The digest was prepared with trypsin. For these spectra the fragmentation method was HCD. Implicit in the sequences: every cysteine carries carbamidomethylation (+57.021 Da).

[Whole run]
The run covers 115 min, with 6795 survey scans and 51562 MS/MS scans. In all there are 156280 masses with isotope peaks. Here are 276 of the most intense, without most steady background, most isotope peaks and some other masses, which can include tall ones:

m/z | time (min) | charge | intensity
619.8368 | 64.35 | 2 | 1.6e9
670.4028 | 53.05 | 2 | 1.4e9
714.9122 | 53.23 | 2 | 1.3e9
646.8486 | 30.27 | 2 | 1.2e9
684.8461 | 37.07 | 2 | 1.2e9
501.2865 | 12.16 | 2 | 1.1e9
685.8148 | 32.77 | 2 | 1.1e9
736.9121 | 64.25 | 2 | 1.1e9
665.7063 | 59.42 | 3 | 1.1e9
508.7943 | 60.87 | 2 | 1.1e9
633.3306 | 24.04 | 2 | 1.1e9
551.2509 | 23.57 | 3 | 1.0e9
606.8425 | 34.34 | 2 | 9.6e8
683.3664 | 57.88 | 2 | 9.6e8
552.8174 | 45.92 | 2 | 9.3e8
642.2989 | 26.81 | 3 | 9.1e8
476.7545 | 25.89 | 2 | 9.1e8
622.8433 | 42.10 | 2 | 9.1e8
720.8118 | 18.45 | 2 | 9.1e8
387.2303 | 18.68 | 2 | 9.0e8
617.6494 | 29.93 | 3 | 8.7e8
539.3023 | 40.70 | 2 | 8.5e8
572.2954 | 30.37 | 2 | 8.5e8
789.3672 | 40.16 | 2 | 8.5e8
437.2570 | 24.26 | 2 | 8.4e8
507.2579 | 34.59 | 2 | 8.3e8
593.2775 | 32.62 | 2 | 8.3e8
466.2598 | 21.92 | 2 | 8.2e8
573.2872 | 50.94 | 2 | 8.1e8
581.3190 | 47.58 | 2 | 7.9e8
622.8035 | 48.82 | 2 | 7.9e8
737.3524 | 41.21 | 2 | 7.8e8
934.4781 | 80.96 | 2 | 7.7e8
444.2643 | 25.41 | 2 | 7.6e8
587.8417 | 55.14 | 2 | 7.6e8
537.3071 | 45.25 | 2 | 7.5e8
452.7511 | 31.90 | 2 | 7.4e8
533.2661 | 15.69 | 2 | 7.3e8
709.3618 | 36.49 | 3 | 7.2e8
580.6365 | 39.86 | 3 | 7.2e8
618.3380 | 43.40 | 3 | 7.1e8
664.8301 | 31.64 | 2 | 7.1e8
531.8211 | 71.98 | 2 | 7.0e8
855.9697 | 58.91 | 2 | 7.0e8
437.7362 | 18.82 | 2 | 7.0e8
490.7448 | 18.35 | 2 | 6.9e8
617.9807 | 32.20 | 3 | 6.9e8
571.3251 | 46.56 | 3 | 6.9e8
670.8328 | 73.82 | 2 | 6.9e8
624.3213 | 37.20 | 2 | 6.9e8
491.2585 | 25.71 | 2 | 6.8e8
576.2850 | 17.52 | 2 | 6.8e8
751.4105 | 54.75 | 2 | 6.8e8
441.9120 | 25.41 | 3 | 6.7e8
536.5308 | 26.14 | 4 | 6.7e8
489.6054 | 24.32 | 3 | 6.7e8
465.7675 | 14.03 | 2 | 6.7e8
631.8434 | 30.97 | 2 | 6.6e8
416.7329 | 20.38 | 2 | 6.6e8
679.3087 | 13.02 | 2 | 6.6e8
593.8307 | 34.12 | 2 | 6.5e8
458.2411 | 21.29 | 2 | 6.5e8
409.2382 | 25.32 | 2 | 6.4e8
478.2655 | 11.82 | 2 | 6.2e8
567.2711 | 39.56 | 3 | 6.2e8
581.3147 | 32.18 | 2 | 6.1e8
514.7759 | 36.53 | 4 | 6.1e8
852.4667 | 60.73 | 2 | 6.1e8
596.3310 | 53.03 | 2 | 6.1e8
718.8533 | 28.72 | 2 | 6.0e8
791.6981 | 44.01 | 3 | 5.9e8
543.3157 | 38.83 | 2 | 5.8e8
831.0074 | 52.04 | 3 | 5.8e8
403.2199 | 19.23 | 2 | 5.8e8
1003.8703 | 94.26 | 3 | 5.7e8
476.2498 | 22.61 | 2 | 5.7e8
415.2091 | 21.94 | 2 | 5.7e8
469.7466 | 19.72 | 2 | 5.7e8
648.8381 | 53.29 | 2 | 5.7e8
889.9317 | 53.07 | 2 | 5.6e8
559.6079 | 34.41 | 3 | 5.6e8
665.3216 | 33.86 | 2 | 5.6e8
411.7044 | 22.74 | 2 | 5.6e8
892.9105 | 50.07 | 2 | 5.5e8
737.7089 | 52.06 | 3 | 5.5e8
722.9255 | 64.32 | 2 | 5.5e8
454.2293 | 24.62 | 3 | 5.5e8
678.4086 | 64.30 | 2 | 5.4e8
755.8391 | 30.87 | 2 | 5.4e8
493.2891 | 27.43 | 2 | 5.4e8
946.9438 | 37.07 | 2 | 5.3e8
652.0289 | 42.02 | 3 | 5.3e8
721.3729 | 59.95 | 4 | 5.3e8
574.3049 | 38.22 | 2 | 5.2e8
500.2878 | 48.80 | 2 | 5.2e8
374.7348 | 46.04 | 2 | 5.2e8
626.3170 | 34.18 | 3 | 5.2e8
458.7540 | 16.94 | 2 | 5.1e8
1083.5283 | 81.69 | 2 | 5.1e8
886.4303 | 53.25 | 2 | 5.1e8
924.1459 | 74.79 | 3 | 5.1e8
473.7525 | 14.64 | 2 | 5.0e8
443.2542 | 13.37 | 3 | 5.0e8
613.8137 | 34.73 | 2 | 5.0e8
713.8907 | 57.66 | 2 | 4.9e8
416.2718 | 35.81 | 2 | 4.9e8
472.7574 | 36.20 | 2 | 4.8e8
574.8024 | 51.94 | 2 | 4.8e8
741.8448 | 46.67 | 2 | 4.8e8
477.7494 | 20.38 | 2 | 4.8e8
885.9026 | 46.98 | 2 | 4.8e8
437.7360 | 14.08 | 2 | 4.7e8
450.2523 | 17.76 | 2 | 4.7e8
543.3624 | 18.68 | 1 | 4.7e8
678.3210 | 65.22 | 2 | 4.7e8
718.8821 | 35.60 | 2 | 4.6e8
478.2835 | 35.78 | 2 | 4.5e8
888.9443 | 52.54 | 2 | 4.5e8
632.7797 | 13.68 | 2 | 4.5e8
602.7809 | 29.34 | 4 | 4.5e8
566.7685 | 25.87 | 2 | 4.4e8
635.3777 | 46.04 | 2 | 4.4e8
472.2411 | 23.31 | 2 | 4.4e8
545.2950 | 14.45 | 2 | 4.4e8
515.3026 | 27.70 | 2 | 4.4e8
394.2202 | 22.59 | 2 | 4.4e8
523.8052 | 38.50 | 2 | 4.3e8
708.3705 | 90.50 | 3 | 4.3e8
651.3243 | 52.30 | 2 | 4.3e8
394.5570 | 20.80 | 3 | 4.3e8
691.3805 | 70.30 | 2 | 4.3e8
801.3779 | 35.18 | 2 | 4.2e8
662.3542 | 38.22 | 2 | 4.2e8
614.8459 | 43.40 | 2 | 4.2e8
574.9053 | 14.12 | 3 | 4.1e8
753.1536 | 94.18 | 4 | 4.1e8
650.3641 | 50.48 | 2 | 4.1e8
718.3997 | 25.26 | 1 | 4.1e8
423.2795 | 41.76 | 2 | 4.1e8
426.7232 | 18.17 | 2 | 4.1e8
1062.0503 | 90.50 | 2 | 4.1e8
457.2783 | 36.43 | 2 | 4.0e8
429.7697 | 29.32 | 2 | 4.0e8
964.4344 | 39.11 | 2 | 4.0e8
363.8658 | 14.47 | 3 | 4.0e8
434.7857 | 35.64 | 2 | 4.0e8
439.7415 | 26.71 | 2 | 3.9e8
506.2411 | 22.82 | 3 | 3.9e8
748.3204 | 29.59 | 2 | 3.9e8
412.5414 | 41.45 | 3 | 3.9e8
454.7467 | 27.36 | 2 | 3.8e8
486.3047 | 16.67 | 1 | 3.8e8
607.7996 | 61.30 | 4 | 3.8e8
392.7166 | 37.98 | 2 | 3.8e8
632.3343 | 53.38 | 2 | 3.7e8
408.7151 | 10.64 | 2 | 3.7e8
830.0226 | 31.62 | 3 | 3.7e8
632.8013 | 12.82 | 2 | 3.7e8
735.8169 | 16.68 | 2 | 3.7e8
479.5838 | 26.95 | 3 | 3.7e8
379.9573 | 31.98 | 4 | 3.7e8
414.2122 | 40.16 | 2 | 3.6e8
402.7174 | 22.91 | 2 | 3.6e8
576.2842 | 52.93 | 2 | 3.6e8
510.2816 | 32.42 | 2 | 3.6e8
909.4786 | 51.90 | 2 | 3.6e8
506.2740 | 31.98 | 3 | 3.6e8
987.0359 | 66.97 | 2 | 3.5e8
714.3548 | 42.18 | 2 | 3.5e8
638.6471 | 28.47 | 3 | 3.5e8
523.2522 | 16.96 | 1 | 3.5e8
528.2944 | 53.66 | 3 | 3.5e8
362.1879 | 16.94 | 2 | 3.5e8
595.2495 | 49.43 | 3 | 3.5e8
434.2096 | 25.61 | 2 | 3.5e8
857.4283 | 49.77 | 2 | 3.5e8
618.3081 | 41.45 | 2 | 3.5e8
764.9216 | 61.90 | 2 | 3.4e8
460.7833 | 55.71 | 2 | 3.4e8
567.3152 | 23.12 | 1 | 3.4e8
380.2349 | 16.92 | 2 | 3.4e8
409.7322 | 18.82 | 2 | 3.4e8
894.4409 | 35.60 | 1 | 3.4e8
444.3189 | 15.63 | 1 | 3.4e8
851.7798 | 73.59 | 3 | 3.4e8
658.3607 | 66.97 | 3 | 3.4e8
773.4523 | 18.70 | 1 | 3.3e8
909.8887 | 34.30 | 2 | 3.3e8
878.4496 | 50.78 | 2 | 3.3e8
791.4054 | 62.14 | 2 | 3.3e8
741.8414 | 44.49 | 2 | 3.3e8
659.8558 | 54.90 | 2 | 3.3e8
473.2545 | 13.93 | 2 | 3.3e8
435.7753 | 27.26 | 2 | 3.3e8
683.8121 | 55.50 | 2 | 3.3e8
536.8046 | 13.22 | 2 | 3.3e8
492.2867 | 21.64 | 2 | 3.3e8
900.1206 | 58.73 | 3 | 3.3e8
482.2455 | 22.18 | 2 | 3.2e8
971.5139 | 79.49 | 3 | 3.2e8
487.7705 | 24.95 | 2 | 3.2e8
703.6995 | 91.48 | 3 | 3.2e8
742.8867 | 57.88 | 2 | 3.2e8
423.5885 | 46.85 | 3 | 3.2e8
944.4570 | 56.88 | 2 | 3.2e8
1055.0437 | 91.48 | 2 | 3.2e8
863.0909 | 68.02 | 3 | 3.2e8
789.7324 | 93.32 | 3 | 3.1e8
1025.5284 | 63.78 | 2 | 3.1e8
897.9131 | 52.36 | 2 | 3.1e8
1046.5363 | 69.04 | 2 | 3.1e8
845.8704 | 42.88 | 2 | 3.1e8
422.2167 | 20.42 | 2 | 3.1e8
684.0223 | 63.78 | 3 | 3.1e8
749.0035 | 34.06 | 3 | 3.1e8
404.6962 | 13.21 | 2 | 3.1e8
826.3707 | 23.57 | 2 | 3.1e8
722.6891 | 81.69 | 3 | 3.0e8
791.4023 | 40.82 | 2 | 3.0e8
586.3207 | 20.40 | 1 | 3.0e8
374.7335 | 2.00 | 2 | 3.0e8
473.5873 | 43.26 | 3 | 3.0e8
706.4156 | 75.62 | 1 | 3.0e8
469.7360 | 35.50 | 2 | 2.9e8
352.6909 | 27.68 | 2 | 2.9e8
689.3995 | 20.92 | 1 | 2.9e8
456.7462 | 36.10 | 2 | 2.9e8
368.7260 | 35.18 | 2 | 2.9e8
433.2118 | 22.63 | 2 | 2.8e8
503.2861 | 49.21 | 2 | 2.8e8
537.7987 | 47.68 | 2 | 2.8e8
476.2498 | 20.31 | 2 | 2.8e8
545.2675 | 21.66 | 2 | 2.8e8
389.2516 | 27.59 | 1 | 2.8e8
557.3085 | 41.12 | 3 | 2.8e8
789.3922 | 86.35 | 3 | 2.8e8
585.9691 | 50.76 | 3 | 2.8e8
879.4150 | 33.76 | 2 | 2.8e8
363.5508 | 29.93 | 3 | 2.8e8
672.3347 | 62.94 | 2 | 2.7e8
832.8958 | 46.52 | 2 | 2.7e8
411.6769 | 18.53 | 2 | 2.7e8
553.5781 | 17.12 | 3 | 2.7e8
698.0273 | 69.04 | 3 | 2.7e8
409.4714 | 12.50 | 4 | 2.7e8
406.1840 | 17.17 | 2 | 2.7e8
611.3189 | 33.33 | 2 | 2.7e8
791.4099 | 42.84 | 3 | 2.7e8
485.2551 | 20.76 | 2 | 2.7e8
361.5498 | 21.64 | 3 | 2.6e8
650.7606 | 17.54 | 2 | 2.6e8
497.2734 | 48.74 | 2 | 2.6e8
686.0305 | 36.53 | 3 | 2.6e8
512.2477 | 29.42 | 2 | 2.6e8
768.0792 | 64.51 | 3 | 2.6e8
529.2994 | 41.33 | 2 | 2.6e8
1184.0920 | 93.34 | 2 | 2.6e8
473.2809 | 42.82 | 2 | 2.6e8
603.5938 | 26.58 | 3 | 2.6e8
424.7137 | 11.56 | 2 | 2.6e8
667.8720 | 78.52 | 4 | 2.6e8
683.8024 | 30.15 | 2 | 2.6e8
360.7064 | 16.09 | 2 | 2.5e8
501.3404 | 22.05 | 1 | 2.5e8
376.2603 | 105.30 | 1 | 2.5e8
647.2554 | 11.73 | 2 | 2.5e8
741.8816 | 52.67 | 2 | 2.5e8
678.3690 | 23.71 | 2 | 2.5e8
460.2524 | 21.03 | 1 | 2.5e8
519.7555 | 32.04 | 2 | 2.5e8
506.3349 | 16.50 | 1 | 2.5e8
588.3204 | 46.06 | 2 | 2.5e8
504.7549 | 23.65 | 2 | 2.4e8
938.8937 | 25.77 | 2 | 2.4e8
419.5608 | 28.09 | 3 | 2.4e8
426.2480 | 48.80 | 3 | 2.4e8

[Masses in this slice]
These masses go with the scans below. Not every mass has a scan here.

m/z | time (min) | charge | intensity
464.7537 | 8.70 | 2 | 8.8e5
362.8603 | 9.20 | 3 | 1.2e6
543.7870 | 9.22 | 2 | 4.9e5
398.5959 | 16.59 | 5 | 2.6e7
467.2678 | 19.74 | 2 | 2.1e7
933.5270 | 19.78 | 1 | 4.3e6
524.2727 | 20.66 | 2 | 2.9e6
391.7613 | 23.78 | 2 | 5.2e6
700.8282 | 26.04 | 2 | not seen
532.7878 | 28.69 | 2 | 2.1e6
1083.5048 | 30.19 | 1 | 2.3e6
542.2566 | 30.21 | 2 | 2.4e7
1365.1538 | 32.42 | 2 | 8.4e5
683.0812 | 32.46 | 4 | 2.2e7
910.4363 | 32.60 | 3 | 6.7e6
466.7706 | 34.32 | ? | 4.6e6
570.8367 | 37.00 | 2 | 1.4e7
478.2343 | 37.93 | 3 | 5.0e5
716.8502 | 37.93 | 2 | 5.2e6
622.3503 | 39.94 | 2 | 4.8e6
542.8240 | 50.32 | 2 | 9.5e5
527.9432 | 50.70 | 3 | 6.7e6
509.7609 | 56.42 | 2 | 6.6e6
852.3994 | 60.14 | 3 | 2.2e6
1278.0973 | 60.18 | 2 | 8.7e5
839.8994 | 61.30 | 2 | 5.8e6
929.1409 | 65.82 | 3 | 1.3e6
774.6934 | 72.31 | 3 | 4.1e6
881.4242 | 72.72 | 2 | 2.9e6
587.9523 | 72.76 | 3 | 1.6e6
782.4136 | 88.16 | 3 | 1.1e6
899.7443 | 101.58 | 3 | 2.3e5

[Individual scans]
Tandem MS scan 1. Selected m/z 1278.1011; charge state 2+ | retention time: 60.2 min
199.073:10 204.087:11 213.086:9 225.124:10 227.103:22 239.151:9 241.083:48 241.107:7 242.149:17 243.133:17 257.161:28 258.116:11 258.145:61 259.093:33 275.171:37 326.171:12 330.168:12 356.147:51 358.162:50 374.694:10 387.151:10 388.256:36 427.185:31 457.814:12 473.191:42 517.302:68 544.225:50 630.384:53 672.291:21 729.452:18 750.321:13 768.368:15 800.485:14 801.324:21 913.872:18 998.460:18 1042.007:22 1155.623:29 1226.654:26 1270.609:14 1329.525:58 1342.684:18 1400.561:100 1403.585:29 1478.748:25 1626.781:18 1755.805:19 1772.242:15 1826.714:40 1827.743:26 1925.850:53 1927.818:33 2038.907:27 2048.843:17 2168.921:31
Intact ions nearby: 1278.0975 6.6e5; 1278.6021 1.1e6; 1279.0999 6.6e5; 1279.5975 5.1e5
Putative IDs:
1. (ac)-SEVDAQEEFHDAPEEAVIEIQK (prob. 99%)
Explained peaks: y2 = 275.171, y3 = 388.256, y4 = 517.302, y5 = 630.384, y6 = 729.452, y7 = 800.485, y10 = 1155.623, y11 = 1226.654, y13 = 1478.748, y18(2+) = 1042.007, b2 = 259.093, b3 = 358.162, b4 = 473.191, b5 = 544.225, b6 = 672.291, b7 = 801.324, b11 = 1329.525, b12 = 1400.561, b16 = 1826.714, b16(2+) = 913.872, b18 = 2038.907, y2-18 = 257.161, y2-17 = 258.145, b2-18 = 241.083, a3 = 330.168, internal IE-18 = 225.124, internal PE = 227.103, internal IQ = 242.149, internal IE = 243.133, internal PEE = 356.147, internal QEE = 387.151, internal APEE = 427.185

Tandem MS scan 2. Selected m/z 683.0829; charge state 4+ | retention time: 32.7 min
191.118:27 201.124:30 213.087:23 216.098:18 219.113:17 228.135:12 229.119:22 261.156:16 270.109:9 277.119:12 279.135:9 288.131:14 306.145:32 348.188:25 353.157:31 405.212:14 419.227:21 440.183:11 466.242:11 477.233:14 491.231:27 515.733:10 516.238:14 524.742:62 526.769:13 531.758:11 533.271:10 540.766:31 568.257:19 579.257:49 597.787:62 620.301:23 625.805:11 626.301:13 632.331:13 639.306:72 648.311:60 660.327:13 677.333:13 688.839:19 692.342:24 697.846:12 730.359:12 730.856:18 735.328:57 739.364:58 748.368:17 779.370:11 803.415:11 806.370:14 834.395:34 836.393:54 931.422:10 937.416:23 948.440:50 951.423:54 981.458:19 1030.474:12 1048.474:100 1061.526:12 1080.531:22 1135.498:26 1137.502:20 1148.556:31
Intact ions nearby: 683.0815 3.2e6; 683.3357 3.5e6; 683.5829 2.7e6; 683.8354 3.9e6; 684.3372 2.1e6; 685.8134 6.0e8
Putative IDs:
1. TNHIGHTGYVNTVTVSPDGSLCASGGK (prob. 99%)
Explained peaks: y3 = 261.156, y4 = 348.188, y5 = 419.227, y6 = 579.257, y7 = 692.342, y8 = 779.370, y9 = 836.393, y10 = 951.423, y11 = 1048.474, y11(2+) = 524.742, y12 = 1135.498, y12(2+) = 568.257, b2 = 216.098, b3 = 353.157, b4 = 466.242, b6 = 660.327, b9 = 981.458, b9(2+) = 491.231, b10 = 1080.531, b10(2+) = 540.766, b11(2+) = 597.787, b12(2+) = 648.311, b13(2+) = 697.846, b14(2+) = 748.368, y11-18 = 1030.474, y11-18(2+) = 515.733, b10-18(2+) = 531.758, b12-18(2+) = 639.306, b13-18(2+) = 688.839, b14-18(2+) = 739.364, a6 = 632.331, internal TV = 201.124, internal PD = 213.087, internal PDG = 270.109

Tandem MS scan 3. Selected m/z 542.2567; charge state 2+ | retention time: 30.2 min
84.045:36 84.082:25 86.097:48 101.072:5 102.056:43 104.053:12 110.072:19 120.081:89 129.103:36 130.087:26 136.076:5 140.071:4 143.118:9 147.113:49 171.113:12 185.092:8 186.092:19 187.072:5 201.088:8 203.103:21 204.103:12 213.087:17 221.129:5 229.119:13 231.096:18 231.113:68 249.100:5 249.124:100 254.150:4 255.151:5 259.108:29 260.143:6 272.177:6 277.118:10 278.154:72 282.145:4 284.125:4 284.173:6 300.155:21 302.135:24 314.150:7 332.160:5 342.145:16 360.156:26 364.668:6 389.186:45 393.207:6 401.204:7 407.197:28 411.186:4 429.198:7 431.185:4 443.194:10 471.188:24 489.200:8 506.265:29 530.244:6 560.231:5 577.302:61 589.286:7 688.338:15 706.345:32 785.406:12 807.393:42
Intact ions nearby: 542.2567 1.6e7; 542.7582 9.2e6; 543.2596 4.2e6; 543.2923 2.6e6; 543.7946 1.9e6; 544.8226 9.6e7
Putative IDs:
1. EFTEAVEMK (prob. 99%)
Explained peaks: y1 = 147.113, y2 = 278.154, y3 = 407.197, y4 = 506.265, y5 = 577.302, y6 = 706.345, y7 = 807.393, b2 = 277.118, y1-18 = 129.103, y1-17 = 130.087, y2-18 = 260.143, y3-18 = 389.186, y6-18 = 688.338, b2-18 = 259.108, b3-18 = 360.156, b4-18 = 489.200, b5-18 = 560.231, a1 = 102.056, a2 = 249.124, internal AV-28 = 143.118, internal AV = 171.113, internal EA = 201.088, internal TE-28 = 203.103, internal TE-18 = 213.087, internal VE = 229.119, internal TE = 231.096, internal EAV-18 = 282.145, internal TEA-18 = 284.125, internal EAV = 300.155, internal TEA = 302.135, internal TEAV = 401.204, internal EAVE = 429.198, Imm-E-18 = 84.045, Imm-K-17 = 84.082, Imm-M = 104.053, Imm-F = 120.081

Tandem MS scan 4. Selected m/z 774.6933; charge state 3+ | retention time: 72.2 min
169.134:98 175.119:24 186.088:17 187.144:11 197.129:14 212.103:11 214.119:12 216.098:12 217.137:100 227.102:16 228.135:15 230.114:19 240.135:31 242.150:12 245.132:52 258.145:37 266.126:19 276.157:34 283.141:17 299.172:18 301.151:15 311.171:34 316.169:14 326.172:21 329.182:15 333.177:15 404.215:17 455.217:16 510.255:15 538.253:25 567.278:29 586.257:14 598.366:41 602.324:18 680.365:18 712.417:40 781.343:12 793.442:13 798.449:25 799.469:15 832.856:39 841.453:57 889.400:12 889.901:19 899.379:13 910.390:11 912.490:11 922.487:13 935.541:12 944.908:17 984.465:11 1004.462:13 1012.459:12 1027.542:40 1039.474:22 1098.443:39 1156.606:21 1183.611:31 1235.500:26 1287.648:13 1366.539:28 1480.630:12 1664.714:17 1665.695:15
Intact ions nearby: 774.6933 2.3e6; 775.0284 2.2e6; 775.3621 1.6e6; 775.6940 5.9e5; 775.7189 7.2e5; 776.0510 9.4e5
Putative IDs:
1. IMATQIGQIMHGMEQDFDEK (prob. 99%)
Explained peaks: y2 = 276.157, y4 = 538.253, y6 = 781.343, y7 = 910.390, y9 = 1098.443, y10 = 1235.500, y11 = 1366.539, y14 = 1664.714, y14(2+) = 832.856, y15(2+) = 889.400, y18(2+) = 1039.474, b2 = 245.132, b3 = 316.169, y2-18 = 258.145, y16-17(2+) = 944.908, a2 = 217.137, internal ATQ-18 = 283.141, internal QIG = 299.172, internal ATQ = 301.151, y15(2+)+i = 889.901

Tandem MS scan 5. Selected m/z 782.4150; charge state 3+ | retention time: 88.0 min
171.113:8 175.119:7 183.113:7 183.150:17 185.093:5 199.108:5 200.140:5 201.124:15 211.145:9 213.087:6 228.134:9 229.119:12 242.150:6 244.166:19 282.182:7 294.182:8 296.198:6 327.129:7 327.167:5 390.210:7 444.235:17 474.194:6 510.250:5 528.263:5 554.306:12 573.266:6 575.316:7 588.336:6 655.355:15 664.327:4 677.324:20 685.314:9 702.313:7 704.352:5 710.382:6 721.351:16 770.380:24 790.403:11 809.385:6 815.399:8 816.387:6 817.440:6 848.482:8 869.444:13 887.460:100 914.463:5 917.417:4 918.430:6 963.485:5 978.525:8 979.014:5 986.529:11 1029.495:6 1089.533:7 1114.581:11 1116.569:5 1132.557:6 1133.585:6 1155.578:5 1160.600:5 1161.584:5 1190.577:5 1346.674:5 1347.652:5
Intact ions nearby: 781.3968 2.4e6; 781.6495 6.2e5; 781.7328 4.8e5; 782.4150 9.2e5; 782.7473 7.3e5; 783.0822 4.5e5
Putative IDs:
1. GLFPDNFVELVQVPLGTESGAR (prob. 90%)
Explained peaks: y1 = 175.119, y4 = 390.210, y7 = 677.324, y8 = 790.403, y9 = 887.460, y9(2+) = 444.235, y10 = 986.529, y11 = 1114.581, b2 = 171.113, y9-18 = 869.444, y13-17(2+) = 655.355, internal PDN = 327.129, internal PDNFV = 573.266, internal PDNFVE = 702.313

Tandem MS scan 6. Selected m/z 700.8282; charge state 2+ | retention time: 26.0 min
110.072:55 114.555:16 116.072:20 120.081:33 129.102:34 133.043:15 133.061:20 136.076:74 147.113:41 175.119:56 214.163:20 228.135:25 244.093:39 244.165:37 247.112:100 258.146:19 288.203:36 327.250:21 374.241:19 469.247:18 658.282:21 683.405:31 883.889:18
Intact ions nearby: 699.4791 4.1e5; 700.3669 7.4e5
Putative IDs: unassigned

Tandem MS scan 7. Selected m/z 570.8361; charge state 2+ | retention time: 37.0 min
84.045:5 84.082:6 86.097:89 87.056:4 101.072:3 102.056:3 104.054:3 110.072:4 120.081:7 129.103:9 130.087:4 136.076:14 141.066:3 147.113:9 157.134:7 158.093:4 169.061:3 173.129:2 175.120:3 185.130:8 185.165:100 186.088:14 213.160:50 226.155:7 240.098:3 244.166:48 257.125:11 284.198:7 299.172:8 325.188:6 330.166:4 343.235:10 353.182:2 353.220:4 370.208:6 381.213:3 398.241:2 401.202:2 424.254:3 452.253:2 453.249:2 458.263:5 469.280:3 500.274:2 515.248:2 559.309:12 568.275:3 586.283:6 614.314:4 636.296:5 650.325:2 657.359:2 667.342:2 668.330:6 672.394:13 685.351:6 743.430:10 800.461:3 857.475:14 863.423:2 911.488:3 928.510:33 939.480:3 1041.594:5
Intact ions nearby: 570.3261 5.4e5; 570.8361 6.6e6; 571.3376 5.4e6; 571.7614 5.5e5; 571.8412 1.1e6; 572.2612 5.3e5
Putative IDs:
1. VLANALTDVPK (prob. 99%)
Explained peaks: y1 = 147.113, y2 = 244.166, y3 = 343.235, y4 = 458.263, y5 = 559.309, y6 = 672.394, y7 = 743.430, y8 = 857.475, y9 = 928.510, y10 = 1041.594, b2 = 213.160, b3 = 284.198, b4 = 398.241, b5 = 469.280, y1-18 = 129.103, y1-17 = 130.087, y2-18 = 226.155, y9-17 = 911.488, b4-17 = 381.213, b5-17 = 452.253, a2 = 185.165, internal LA-28 = 157.134, internal AN-28 = 158.093, internal LA = 185.130, internal AN = 186.088, internal ANA = 257.125, internal LAN = 299.172, internal LTD = 330.166, internal LANA = 370.208, internal ALTD = 401.202, Imm-K-17 = 84.082, Imm-L/I = 86.097, Imm-N = 87.056

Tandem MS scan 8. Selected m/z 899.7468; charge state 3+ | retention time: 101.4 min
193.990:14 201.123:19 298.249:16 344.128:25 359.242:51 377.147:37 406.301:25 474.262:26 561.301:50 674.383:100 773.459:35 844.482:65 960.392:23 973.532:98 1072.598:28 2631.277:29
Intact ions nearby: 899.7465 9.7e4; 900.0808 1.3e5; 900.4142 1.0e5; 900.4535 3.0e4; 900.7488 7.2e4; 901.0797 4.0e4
Putative IDs:
1. NDFNADFNNPMDETVEAVISDIAR (prob. 90%)
Explained peaks: y3 = 359.242, y4 = 474.262, y5 = 561.301, y6 = 674.383, y7 = 773.459, y8 = 844.482, y9 = 973.532, y10 = 1072.598, b3 = 377.147, internal TV = 201.123, internal PMD = 344.128

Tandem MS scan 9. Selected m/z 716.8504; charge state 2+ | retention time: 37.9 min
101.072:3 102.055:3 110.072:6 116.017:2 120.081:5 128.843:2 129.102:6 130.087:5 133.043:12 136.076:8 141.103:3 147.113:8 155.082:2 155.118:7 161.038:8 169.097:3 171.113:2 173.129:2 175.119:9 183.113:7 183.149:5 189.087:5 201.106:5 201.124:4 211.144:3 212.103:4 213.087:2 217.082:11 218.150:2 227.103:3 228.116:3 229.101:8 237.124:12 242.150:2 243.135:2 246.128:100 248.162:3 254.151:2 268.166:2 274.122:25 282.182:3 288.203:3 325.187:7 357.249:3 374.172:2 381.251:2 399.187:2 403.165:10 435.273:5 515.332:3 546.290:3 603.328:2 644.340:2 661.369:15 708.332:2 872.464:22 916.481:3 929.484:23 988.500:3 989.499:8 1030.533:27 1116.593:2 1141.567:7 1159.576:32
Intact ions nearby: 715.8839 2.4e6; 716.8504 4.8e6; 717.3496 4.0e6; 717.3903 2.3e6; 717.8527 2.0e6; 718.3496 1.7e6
Putative IDs:
1. CIETGPNPEFIR (prob. 99%)
Explained peaks: y1 = 175.119, y2 = 288.203, y3 = 435.273, y5 = 661.369, y7 = 872.464, y8 = 929.484, y9 = 1030.533, y10 = 1159.576, b2 = 274.122, b3 = 403.165, y5-17 = 644.340, y10-18 = 1141.567, a1 = 133.043, a2 = 246.128, precursor-17(2+) = 708.332, internal GP = 155.082, internal PN = 212.103, internal PE = 227.103, internal IE = 243.135, internal PEF = 374.172, Imm-E = 102.055, Imm-F = 120.081

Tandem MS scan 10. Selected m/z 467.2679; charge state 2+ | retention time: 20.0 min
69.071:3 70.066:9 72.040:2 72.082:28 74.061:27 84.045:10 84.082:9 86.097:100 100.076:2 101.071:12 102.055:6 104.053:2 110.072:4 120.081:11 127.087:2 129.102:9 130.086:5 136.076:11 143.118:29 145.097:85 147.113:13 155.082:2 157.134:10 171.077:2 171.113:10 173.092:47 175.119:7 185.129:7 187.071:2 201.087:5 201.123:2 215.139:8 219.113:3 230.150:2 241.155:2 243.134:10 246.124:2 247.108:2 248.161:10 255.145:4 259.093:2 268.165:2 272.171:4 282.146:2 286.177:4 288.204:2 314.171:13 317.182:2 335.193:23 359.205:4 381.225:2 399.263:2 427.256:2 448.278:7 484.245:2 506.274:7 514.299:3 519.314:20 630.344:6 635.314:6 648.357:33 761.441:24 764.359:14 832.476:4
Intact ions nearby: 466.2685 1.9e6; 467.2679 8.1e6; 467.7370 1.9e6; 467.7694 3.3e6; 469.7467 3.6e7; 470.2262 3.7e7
Putative IDs:
1. TAIEAISTK (prob. 99%)
Explained peaks: y1 = 147.113, y2 = 248.161, y3 = 335.193, y4 = 448.278, y5 = 519.314, y6 = 648.357, y7 = 761.441, y7(2+) = 381.225, y8 = 832.476, b2 = 173.092, b3 = 286.177, y1-18 = 129.102, y1-17 = 130.086, y2-18 = 230.150, y3-18 = 317.182, y6-18 = 630.344, b2-18 = 155.082, b3-18 = 268.165, a1 = 74.061, a2 = 145.097, internal AI-28 = 157.134, internal AI = 185.129, internal EA = 201.087, internal IS = 201.123, internal IE-28 = 215.139, internal IE = 243.134, internal AIE = 314.171, internal IEAI = 427.256, Imm-E-18 = 84.045, Imm-K-17 = 84.082, Imm-L/I = 86.097, Imm-E = 102.055

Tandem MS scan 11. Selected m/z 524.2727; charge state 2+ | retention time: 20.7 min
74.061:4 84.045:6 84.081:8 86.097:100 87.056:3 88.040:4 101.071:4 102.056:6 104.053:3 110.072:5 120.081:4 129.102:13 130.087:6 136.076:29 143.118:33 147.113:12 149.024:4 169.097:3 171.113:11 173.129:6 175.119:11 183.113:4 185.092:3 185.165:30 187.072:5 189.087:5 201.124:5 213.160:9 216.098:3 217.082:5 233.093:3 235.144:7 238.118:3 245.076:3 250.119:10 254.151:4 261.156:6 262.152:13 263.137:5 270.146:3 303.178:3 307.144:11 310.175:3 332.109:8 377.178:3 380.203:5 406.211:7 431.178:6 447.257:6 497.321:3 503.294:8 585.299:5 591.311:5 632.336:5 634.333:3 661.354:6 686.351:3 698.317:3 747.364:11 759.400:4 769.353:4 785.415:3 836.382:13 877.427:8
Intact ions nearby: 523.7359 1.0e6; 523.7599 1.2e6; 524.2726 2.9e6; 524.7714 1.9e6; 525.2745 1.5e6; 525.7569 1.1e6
Putative IDs:
1. GLSEDVSVNK (prob. 99%)
Explained peaks: y1 = 147.113, y2 = 261.156, y4 = 447.257, y6 = 661.354, y8 = 877.427, b2 = 171.113, y1-18 = 129.102, y1-17 = 130.087, a2 = 143.118, internal SED = 332.109, internal SEDV = 431.178, Imm-E-18 = 84.045, Imm-K-17 = 84.081, Imm-L/I = 86.097, Imm-N = 87.056, Imm-D = 88.040, Imm-E = 102.056

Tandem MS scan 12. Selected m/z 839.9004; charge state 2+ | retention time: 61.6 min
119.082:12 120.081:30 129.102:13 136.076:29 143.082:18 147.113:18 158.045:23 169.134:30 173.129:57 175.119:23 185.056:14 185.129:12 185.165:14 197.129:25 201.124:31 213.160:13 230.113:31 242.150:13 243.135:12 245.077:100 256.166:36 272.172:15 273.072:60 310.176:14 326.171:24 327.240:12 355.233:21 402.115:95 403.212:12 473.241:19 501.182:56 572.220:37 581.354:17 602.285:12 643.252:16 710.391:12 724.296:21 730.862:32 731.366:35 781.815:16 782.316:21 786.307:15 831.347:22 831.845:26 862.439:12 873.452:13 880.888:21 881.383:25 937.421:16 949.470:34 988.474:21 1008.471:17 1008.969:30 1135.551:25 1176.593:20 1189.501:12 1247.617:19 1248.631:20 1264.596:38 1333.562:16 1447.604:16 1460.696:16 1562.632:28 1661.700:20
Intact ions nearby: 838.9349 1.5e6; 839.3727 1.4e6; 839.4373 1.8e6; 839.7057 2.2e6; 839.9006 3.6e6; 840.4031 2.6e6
Putative IDs: no peptide assigned

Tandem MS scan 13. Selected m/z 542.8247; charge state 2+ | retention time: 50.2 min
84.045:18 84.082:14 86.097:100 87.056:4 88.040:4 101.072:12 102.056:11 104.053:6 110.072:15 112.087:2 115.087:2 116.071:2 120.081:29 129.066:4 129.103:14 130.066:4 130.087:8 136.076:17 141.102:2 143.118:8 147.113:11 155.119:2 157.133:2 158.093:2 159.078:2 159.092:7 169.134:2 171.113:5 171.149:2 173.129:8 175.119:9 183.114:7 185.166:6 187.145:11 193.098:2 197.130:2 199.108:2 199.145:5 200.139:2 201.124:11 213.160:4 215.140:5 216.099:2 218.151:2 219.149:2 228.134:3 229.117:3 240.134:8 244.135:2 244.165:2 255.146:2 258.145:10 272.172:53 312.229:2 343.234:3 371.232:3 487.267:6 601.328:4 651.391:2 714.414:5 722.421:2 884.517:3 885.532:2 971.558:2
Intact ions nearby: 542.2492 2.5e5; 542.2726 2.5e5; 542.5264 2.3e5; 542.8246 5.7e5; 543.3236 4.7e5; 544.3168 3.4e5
Putative IDs:
1. LSGLLTLDPR (prob. 99%)
Explained peaks: y1 = 175.119, y2 = 272.172, y5 = 601.328, y6 = 714.414, y8 = 884.517, y9 = 971.558, b2 = 201.124, b3 = 258.145, b4 = 371.232, y1-17 = 158.093, y2-17 = 255.146, b2-18 = 183.114, b3-18 = 240.134, a2 = 173.129, a4 = 343.234, internal GL-28 = 143.118, internal GL = 171.113, internal LT-28 = 187.145, internal LT-18 = 197.130, internal LT = 215.140, internal LD = 229.117, Imm-L/I = 86.097, Imm-D = 88.040, Imm-R-17 = 112.087

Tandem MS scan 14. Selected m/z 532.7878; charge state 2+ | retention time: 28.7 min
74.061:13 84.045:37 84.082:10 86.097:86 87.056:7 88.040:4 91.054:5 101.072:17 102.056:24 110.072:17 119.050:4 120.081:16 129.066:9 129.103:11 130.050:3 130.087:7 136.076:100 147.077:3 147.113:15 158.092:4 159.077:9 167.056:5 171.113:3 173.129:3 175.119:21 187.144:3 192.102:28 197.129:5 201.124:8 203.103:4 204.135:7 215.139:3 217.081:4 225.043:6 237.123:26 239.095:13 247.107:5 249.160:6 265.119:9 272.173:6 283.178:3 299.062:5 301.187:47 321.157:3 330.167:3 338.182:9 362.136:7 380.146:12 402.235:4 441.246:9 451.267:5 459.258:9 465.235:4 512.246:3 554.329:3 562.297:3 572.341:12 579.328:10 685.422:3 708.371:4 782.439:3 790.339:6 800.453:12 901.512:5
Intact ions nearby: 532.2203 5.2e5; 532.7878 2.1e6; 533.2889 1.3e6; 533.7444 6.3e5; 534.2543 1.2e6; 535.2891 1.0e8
Putative IDs:
1. YTDIIGTPGK (prob. 99%)
Explained peaks: y1 = 147.113, y2 = 204.135, y3 = 301.187, y4 = 402.235, y5 = 459.258, y6 = 572.341, y7 = 685.422, y8 = 800.453, b2 = 265.119, b3 = 380.146, y1-18 = 129.103, y1-17 = 130.087, y3-18 = 283.178, y5-18 = 441.246, y6-18 = 554.329, y8-18 = 782.439, b2-18 = 247.107, b3-18 = 362.136, a2 = 237.123, internal GT = 159.077, internal IG = 171.113, internal TD = 217.081, internal TDI = 330.167, Imm-T = 74.061, Imm-K-17 = 84.082, Imm-L/I = 86.097, Imm-D = 88.040, Imm-Y = 136.076

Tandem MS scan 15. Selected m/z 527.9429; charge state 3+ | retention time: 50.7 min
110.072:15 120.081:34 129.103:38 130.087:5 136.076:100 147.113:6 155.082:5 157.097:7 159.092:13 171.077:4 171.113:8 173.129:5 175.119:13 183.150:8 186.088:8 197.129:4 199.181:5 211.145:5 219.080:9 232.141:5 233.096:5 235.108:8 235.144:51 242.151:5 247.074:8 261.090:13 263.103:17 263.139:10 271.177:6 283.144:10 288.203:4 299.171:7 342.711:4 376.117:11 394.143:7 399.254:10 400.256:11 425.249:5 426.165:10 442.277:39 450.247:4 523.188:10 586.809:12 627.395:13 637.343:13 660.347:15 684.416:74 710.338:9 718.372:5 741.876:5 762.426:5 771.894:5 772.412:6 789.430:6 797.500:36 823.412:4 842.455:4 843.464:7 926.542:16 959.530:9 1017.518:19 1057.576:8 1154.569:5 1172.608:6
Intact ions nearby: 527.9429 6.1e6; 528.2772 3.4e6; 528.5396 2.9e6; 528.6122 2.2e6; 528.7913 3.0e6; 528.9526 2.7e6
Putative IDs:
1. VYFDMEIGGKPIGR (prob. 99%)
Explained peaks: y1 = 175.119, y2 = 232.141, y4 = 442.277, y6 = 627.395, y7 = 684.416, y7(2+) = 342.711, y8 = 797.500, y8(2+) = 399.254, y9 = 926.542, y10 = 1057.576, y11 = 1172.608, y11(2+) = 586.809, y12(2+) = 660.347, y13(2+) = 741.876, b2 = 263.139, y4-17 = 425.249, a2 = 235.144, internal IG = 171.113, internal PI-28 = 183.150, internal PI = 211.145, internal DM-28 = 219.080, internal ME-28 = 233.096, internal FD-28 = 235.108, internal DM = 247.074, internal ME = 261.090, internal FD = 263.103, internal DME = 376.117, internal FDM = 394.143, internal YFD = 426.165, internal FDME = 523.188, Imm-F = 120.081, Imm-Y = 136.076

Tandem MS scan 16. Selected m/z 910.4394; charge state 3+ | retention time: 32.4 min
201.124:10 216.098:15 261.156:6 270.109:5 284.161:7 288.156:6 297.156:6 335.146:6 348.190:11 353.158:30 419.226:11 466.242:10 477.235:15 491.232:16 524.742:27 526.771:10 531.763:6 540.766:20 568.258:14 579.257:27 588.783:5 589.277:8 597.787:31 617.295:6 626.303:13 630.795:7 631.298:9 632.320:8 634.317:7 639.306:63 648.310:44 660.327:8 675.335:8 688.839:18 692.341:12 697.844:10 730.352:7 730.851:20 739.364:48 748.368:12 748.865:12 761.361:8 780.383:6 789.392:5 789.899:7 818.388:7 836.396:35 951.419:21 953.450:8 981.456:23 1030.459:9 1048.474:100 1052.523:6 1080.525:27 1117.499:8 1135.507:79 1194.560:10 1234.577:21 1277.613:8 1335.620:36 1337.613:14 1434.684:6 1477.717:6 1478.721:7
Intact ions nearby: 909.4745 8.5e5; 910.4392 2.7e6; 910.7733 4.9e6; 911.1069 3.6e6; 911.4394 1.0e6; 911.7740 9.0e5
The same neutral mass as scan 2, in a different charge state and at about the same time. Recurring here: scan 2's y6, y7, y9, y10, y11, y11(2+), y12 and y12(2+).
Putative IDs:
1. TNHIGHTGYVNTVTVSPDGSLCASGGK (prob. 99%)
Explained peaks: y3 = 261.156, y4 = 348.190, y5 = 419.226, y6 = 579.257, y7 = 692.341, y9 = 836.396, y10 = 951.419, y11 = 1048.474, y11(2+) = 524.742, y12 = 1135.507, y12(2+) = 568.258, y13 = 1234.577, y14 = 1335.620, y15 = 1434.684, b2 = 216.098, b3 = 353.158, b4 = 466.242, b6 = 660.327, b8 = 818.388, b9 = 981.456, b9(2+) = 491.232, b10 = 1080.525, b10(2+) = 540.766, b11 = 1194.560, b11(2+) = 597.787, b12(2+) = 648.310, b13(2+) = 697.844, b14(2+) = 748.368, y11-18 = 1030.459, y12-18 = 1117.499, b3-18 = 335.146, b10-18(2+) = 531.763, b11-18(2+) = 588.783, b11-17(2+) = 589.277, b12-18 = 1277.613, b12-18(2+) = 639.306, b13-18(2+) = 688.839, b14-18 = 1477.717, b14-18(2+) = 739.364, b15-17(2+) = 789.392, a10 = 1052.523, internal TV = 201.124, internal PDG = 270.109, internal VSP = 284.161, internal TVS = 288.156, b14(2+)+i = 748.865, b15-17(2+)+i = 789.899, b14-18+i = 1478.721

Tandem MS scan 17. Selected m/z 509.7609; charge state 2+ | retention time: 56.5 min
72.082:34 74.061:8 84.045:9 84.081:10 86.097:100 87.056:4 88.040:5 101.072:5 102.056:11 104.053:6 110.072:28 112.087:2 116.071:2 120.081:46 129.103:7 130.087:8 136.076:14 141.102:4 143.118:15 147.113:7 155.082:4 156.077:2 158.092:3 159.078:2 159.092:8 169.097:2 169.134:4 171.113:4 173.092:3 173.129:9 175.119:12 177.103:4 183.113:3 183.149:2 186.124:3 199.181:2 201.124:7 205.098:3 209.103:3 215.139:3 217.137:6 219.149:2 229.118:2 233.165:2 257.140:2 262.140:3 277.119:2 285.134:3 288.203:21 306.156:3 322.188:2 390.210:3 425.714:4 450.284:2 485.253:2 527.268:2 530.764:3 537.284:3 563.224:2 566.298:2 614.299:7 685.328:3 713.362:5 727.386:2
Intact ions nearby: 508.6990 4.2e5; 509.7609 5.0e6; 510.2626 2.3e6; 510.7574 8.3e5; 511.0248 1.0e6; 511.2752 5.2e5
Putative IDs:
1. PAHFYDLR (prob. 55%)
2. another sequence or form (prob. 45%)
Explained peaks: y1 = 175.119, y2 = 288.203, y4 = 566.298, y5 = 713.362, y6(2+) = 425.714, b2 = 169.097, b3 = 306.156, y1-17 = 158.092, a2 = 141.102, internal DL-28 = 201.124, internal AH = 209.103, internal DL = 229.118, internal HF-28 = 257.140, internal HF = 285.134, internal HFYD = 563.224, Imm-L/I = 86.097, Imm-D = 88.040, Imm-H = 110.072, Imm-R-17 = 112.087, Imm-F = 120.081, Imm-Y = 136.076

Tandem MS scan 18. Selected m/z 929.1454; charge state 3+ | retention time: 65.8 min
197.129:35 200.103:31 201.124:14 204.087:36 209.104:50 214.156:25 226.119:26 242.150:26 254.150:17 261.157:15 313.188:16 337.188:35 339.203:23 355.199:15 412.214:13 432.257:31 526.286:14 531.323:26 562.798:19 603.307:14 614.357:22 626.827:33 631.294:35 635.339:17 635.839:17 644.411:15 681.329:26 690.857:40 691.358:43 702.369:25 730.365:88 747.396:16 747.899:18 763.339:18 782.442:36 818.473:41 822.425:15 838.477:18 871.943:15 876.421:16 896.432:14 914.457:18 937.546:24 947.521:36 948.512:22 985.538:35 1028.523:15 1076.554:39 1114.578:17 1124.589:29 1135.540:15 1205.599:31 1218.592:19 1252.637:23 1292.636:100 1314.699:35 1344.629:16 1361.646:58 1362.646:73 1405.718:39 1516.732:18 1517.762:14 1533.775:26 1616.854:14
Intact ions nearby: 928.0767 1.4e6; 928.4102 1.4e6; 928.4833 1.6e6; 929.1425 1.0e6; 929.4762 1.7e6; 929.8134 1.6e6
Putative IDs:
1. AHIDGHVPSPLQQLSEEESSIVGTVR (prob. 99%)
Explained peaks: y4 = 432.257, y5 = 531.323, y6 = 644.411, y8 = 818.473, y9 = 947.521, y10 = 1076.554, y11 = 1205.599, y11(2+) = 603.307, y12 = 1292.636, y13 = 1405.718, y14 = 1533.775, y19(2+) = 1028.523, b2 = 209.104, b6 = 631.294, b7 = 730.365, b9 = 914.457, b11 = 1124.589, b11(2+) = 562.798, b12 = 1252.637, b12(2+) = 626.827, b13(2+) = 690.857, b14(2+) = 747.396, y14-17 = 1516.732, y15-18(2+) = 822.425, b9-18 = 896.432, a7 = 702.369, internal VP = 197.129, internal LS = 201.124, internal LQ-28 = 214.156, internal LQ = 242.150, internal PLQ = 339.203, b13(2+)+i = 691.358, b14(2+)+i = 747.899

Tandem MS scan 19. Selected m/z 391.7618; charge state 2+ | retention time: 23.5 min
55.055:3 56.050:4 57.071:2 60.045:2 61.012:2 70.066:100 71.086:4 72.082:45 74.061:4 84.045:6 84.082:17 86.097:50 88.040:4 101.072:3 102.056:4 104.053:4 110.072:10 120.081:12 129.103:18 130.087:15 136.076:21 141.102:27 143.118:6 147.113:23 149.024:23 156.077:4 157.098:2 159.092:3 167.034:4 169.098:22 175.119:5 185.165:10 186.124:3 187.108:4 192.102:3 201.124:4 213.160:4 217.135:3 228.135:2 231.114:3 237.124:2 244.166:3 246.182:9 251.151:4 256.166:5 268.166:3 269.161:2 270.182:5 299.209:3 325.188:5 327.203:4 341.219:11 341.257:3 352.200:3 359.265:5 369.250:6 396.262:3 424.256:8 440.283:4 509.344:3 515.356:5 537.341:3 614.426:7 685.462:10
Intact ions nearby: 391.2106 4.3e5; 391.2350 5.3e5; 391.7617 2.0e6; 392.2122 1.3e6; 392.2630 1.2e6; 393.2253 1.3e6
Putative IDs:
1. PAVGVLVK (prob. 99%)
Explained peaks: y1 = 147.113, y2 = 246.182, y3 = 359.265, y5 = 515.356, y6 = 614.426, y7 = 685.462, b2 = 169.098, b3 = 268.166, b4 = 325.188, b5 = 424.256, b6 = 537.341, y1-18 = 129.103, y1-17 = 130.087, y3-18 = 341.257, a2 = 141.102, a5 = 396.262, a6 = 509.344, internal VG = 157.098, internal VL-28 = 185.165, internal VL = 213.160, internal AVG = 228.135, internal VGV = 256.166, internal GVL = 270.182, internal AVGV = 327.203, internal VGVL = 369.250, Imm-P = 70.066, Imm-V = 72.082, Imm-K-17 = 84.082, Imm-L/I = 86.097

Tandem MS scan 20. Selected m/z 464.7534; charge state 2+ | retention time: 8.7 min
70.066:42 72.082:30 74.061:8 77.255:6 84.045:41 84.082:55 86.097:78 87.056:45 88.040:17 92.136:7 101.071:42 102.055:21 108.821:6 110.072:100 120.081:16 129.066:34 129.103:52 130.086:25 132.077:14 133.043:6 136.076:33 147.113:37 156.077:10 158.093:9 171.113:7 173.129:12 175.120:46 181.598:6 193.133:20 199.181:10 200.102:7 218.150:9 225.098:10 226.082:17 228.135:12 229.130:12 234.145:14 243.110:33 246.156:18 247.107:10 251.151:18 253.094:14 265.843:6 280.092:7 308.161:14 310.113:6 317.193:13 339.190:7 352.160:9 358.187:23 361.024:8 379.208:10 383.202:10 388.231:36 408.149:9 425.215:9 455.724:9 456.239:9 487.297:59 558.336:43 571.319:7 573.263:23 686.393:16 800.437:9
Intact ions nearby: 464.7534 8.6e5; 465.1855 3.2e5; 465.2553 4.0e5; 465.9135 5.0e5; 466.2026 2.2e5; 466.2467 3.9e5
Putative IDs:
1. GANQAVAAAR (prob. 99%)
Explained peaks: y1 = 175.120, y2 = 246.156, y3 = 317.193, y4 = 388.231, y5 = 487.297, y6 = 558.336, y7 = 686.393, y8 = 800.437, b2 = 129.066, b3 = 243.110, y1-17 = 158.093, y2-17 = 229.130, b3-18 = 225.098, b3-17 = 226.082, a2 = 101.071, precursor-17(2+) = 456.239, Imm-V = 72.082, Imm-Q-17 = 84.045, Imm-N = 87.056

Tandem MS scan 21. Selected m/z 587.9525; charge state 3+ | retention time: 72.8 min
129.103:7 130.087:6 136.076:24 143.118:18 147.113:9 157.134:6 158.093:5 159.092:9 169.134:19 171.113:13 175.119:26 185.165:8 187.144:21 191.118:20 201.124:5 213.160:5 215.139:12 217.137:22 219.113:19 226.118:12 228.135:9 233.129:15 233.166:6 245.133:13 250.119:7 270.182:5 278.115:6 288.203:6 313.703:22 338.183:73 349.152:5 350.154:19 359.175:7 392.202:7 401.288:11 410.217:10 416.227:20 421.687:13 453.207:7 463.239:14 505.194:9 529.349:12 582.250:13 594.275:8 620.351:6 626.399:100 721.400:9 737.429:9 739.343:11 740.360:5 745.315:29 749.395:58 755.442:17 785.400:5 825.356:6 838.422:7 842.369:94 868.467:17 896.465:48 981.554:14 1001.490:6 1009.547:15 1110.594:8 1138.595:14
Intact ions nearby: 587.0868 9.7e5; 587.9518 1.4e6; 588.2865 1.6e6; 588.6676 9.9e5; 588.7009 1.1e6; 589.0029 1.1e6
Putative IDs:
1. IMFAMLNVPYEDYR (prob. 99%)
Explained peaks: y1 = 175.119, y2 = 338.183, y3 = 453.207, y4 = 582.250, y5 = 745.315, y6 = 842.369, y6(2+) = 421.687, b2 = 245.133, b3 = 392.202, b4 = 463.239, b5 = 594.275, y1-17 = 158.093, a2 = 217.137, internal MFA = 350.154, internal MLN = 359.175, internal PYED = 505.194, Imm-Y = 136.076

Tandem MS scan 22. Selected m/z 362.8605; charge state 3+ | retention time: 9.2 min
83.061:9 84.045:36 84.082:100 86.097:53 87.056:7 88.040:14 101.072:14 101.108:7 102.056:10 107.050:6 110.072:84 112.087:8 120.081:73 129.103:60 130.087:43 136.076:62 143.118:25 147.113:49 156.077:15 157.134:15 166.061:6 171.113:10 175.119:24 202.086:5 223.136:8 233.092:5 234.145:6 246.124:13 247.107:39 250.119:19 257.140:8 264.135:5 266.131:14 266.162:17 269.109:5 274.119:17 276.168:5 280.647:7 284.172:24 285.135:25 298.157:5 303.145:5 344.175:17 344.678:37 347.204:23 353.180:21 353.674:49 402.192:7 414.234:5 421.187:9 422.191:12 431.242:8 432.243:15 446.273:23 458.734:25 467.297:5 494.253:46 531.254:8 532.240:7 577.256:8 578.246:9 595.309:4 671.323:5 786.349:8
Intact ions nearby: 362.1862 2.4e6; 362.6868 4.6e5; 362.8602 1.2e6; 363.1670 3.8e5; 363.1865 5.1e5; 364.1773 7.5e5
Putative IDs:
1. VALDNENRR (prob. 99%)
Explained peaks: y1 = 175.119, y3(2+) = 223.136, y5(2+) = 344.678, y6(2+) = 402.192, y7(2+) = 458.734, y8(2+) = 494.253, b2 = 171.113, y5-17 = 671.323, y6-17 = 786.349, a2 = 143.118, Imm-E-18 = 84.045, Imm-L/I = 86.097, Imm-N = 87.056, Imm-D = 88.040, Imm-E = 102.056, Imm-R-17 = 112.087

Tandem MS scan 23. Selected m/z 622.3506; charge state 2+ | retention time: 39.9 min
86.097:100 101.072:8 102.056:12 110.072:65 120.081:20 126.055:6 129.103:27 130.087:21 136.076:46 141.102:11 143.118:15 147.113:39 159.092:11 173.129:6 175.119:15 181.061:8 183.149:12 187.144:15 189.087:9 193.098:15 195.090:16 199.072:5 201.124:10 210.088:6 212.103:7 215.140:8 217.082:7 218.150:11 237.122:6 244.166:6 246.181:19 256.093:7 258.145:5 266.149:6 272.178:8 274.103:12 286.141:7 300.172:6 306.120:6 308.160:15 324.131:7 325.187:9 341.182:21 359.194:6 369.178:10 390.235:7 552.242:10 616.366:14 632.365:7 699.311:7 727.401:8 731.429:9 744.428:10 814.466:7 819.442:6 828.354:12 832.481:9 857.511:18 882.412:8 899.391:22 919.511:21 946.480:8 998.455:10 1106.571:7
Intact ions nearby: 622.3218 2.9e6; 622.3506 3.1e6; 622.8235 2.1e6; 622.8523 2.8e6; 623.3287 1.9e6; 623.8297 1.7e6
Putative IDs:
1. NPLSTVEISGVK (prob. 99%)
Explained peaks: y1 = 147.113, y2 = 246.181, y4 = 390.235, y6 = 632.365, y7 = 731.429, y8 = 832.481, y9 = 919.511, b2 = 212.103, b3 = 325.187, y1-18 = 129.103, y1-17 = 130.087, y8-18 = 814.466, b3-17 = 308.160, internal ISG = 258.145, Imm-L/I = 86.097, Imm-E = 102.056

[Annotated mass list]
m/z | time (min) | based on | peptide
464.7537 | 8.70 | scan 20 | GANQAVAAAR
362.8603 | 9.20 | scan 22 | VALDNENRR
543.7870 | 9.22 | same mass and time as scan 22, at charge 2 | VALDNENRR
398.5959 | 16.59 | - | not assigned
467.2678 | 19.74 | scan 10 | TAIEAISTK
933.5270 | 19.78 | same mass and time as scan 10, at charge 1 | TAIEAISTK
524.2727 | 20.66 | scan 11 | GLSEDVSVNK
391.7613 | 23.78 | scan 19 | PAVGVLVK
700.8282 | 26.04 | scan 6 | not assigned
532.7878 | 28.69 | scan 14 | YTDIIGTPGK
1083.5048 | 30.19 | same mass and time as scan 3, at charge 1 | EFTEAVEMK
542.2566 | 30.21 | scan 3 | EFTEAVEMK
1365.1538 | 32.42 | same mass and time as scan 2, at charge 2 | TNHIGHTGYVNTVTVSPDGSLCASGGK
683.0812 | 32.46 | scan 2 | TNHIGHTGYVNTVTVSPDGSLCASGGK
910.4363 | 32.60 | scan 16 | TNHIGHTGYVNTVTVSPDGSLCASGGK
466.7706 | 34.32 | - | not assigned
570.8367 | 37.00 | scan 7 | VLANALTDVPK
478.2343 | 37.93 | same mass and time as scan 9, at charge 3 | CIETGPNPEFIR
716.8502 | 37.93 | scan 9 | CIETGPNPEFIR
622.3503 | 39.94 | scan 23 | NPLSTVEISGVK
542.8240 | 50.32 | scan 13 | LSGLLTLDPR
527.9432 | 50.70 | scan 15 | VYFDMEIGGKPIGR
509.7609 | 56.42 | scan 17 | PAHFYDLR (uncertain)
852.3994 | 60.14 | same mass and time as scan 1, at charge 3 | (ac)-SEVDAQEEFHDAPEEAVIEIQK
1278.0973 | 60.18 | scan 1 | (ac)-SEVDAQEEFHDAPEEAVIEIQK
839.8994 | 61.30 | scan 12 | not assigned
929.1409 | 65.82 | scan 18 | AHIDGHVPSPLQQLSEEESSIVGTVR
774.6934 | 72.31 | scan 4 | IMATQIGQIMHGMEQDFDEK
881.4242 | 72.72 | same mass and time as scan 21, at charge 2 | IMFAMLNVPYEDYR
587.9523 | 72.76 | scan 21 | IMFAMLNVPYEDYR
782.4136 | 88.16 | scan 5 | GLFPDNFVELVQVPLGTESGAR
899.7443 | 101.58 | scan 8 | NDFNADFNNPMDETVEAVISDIAR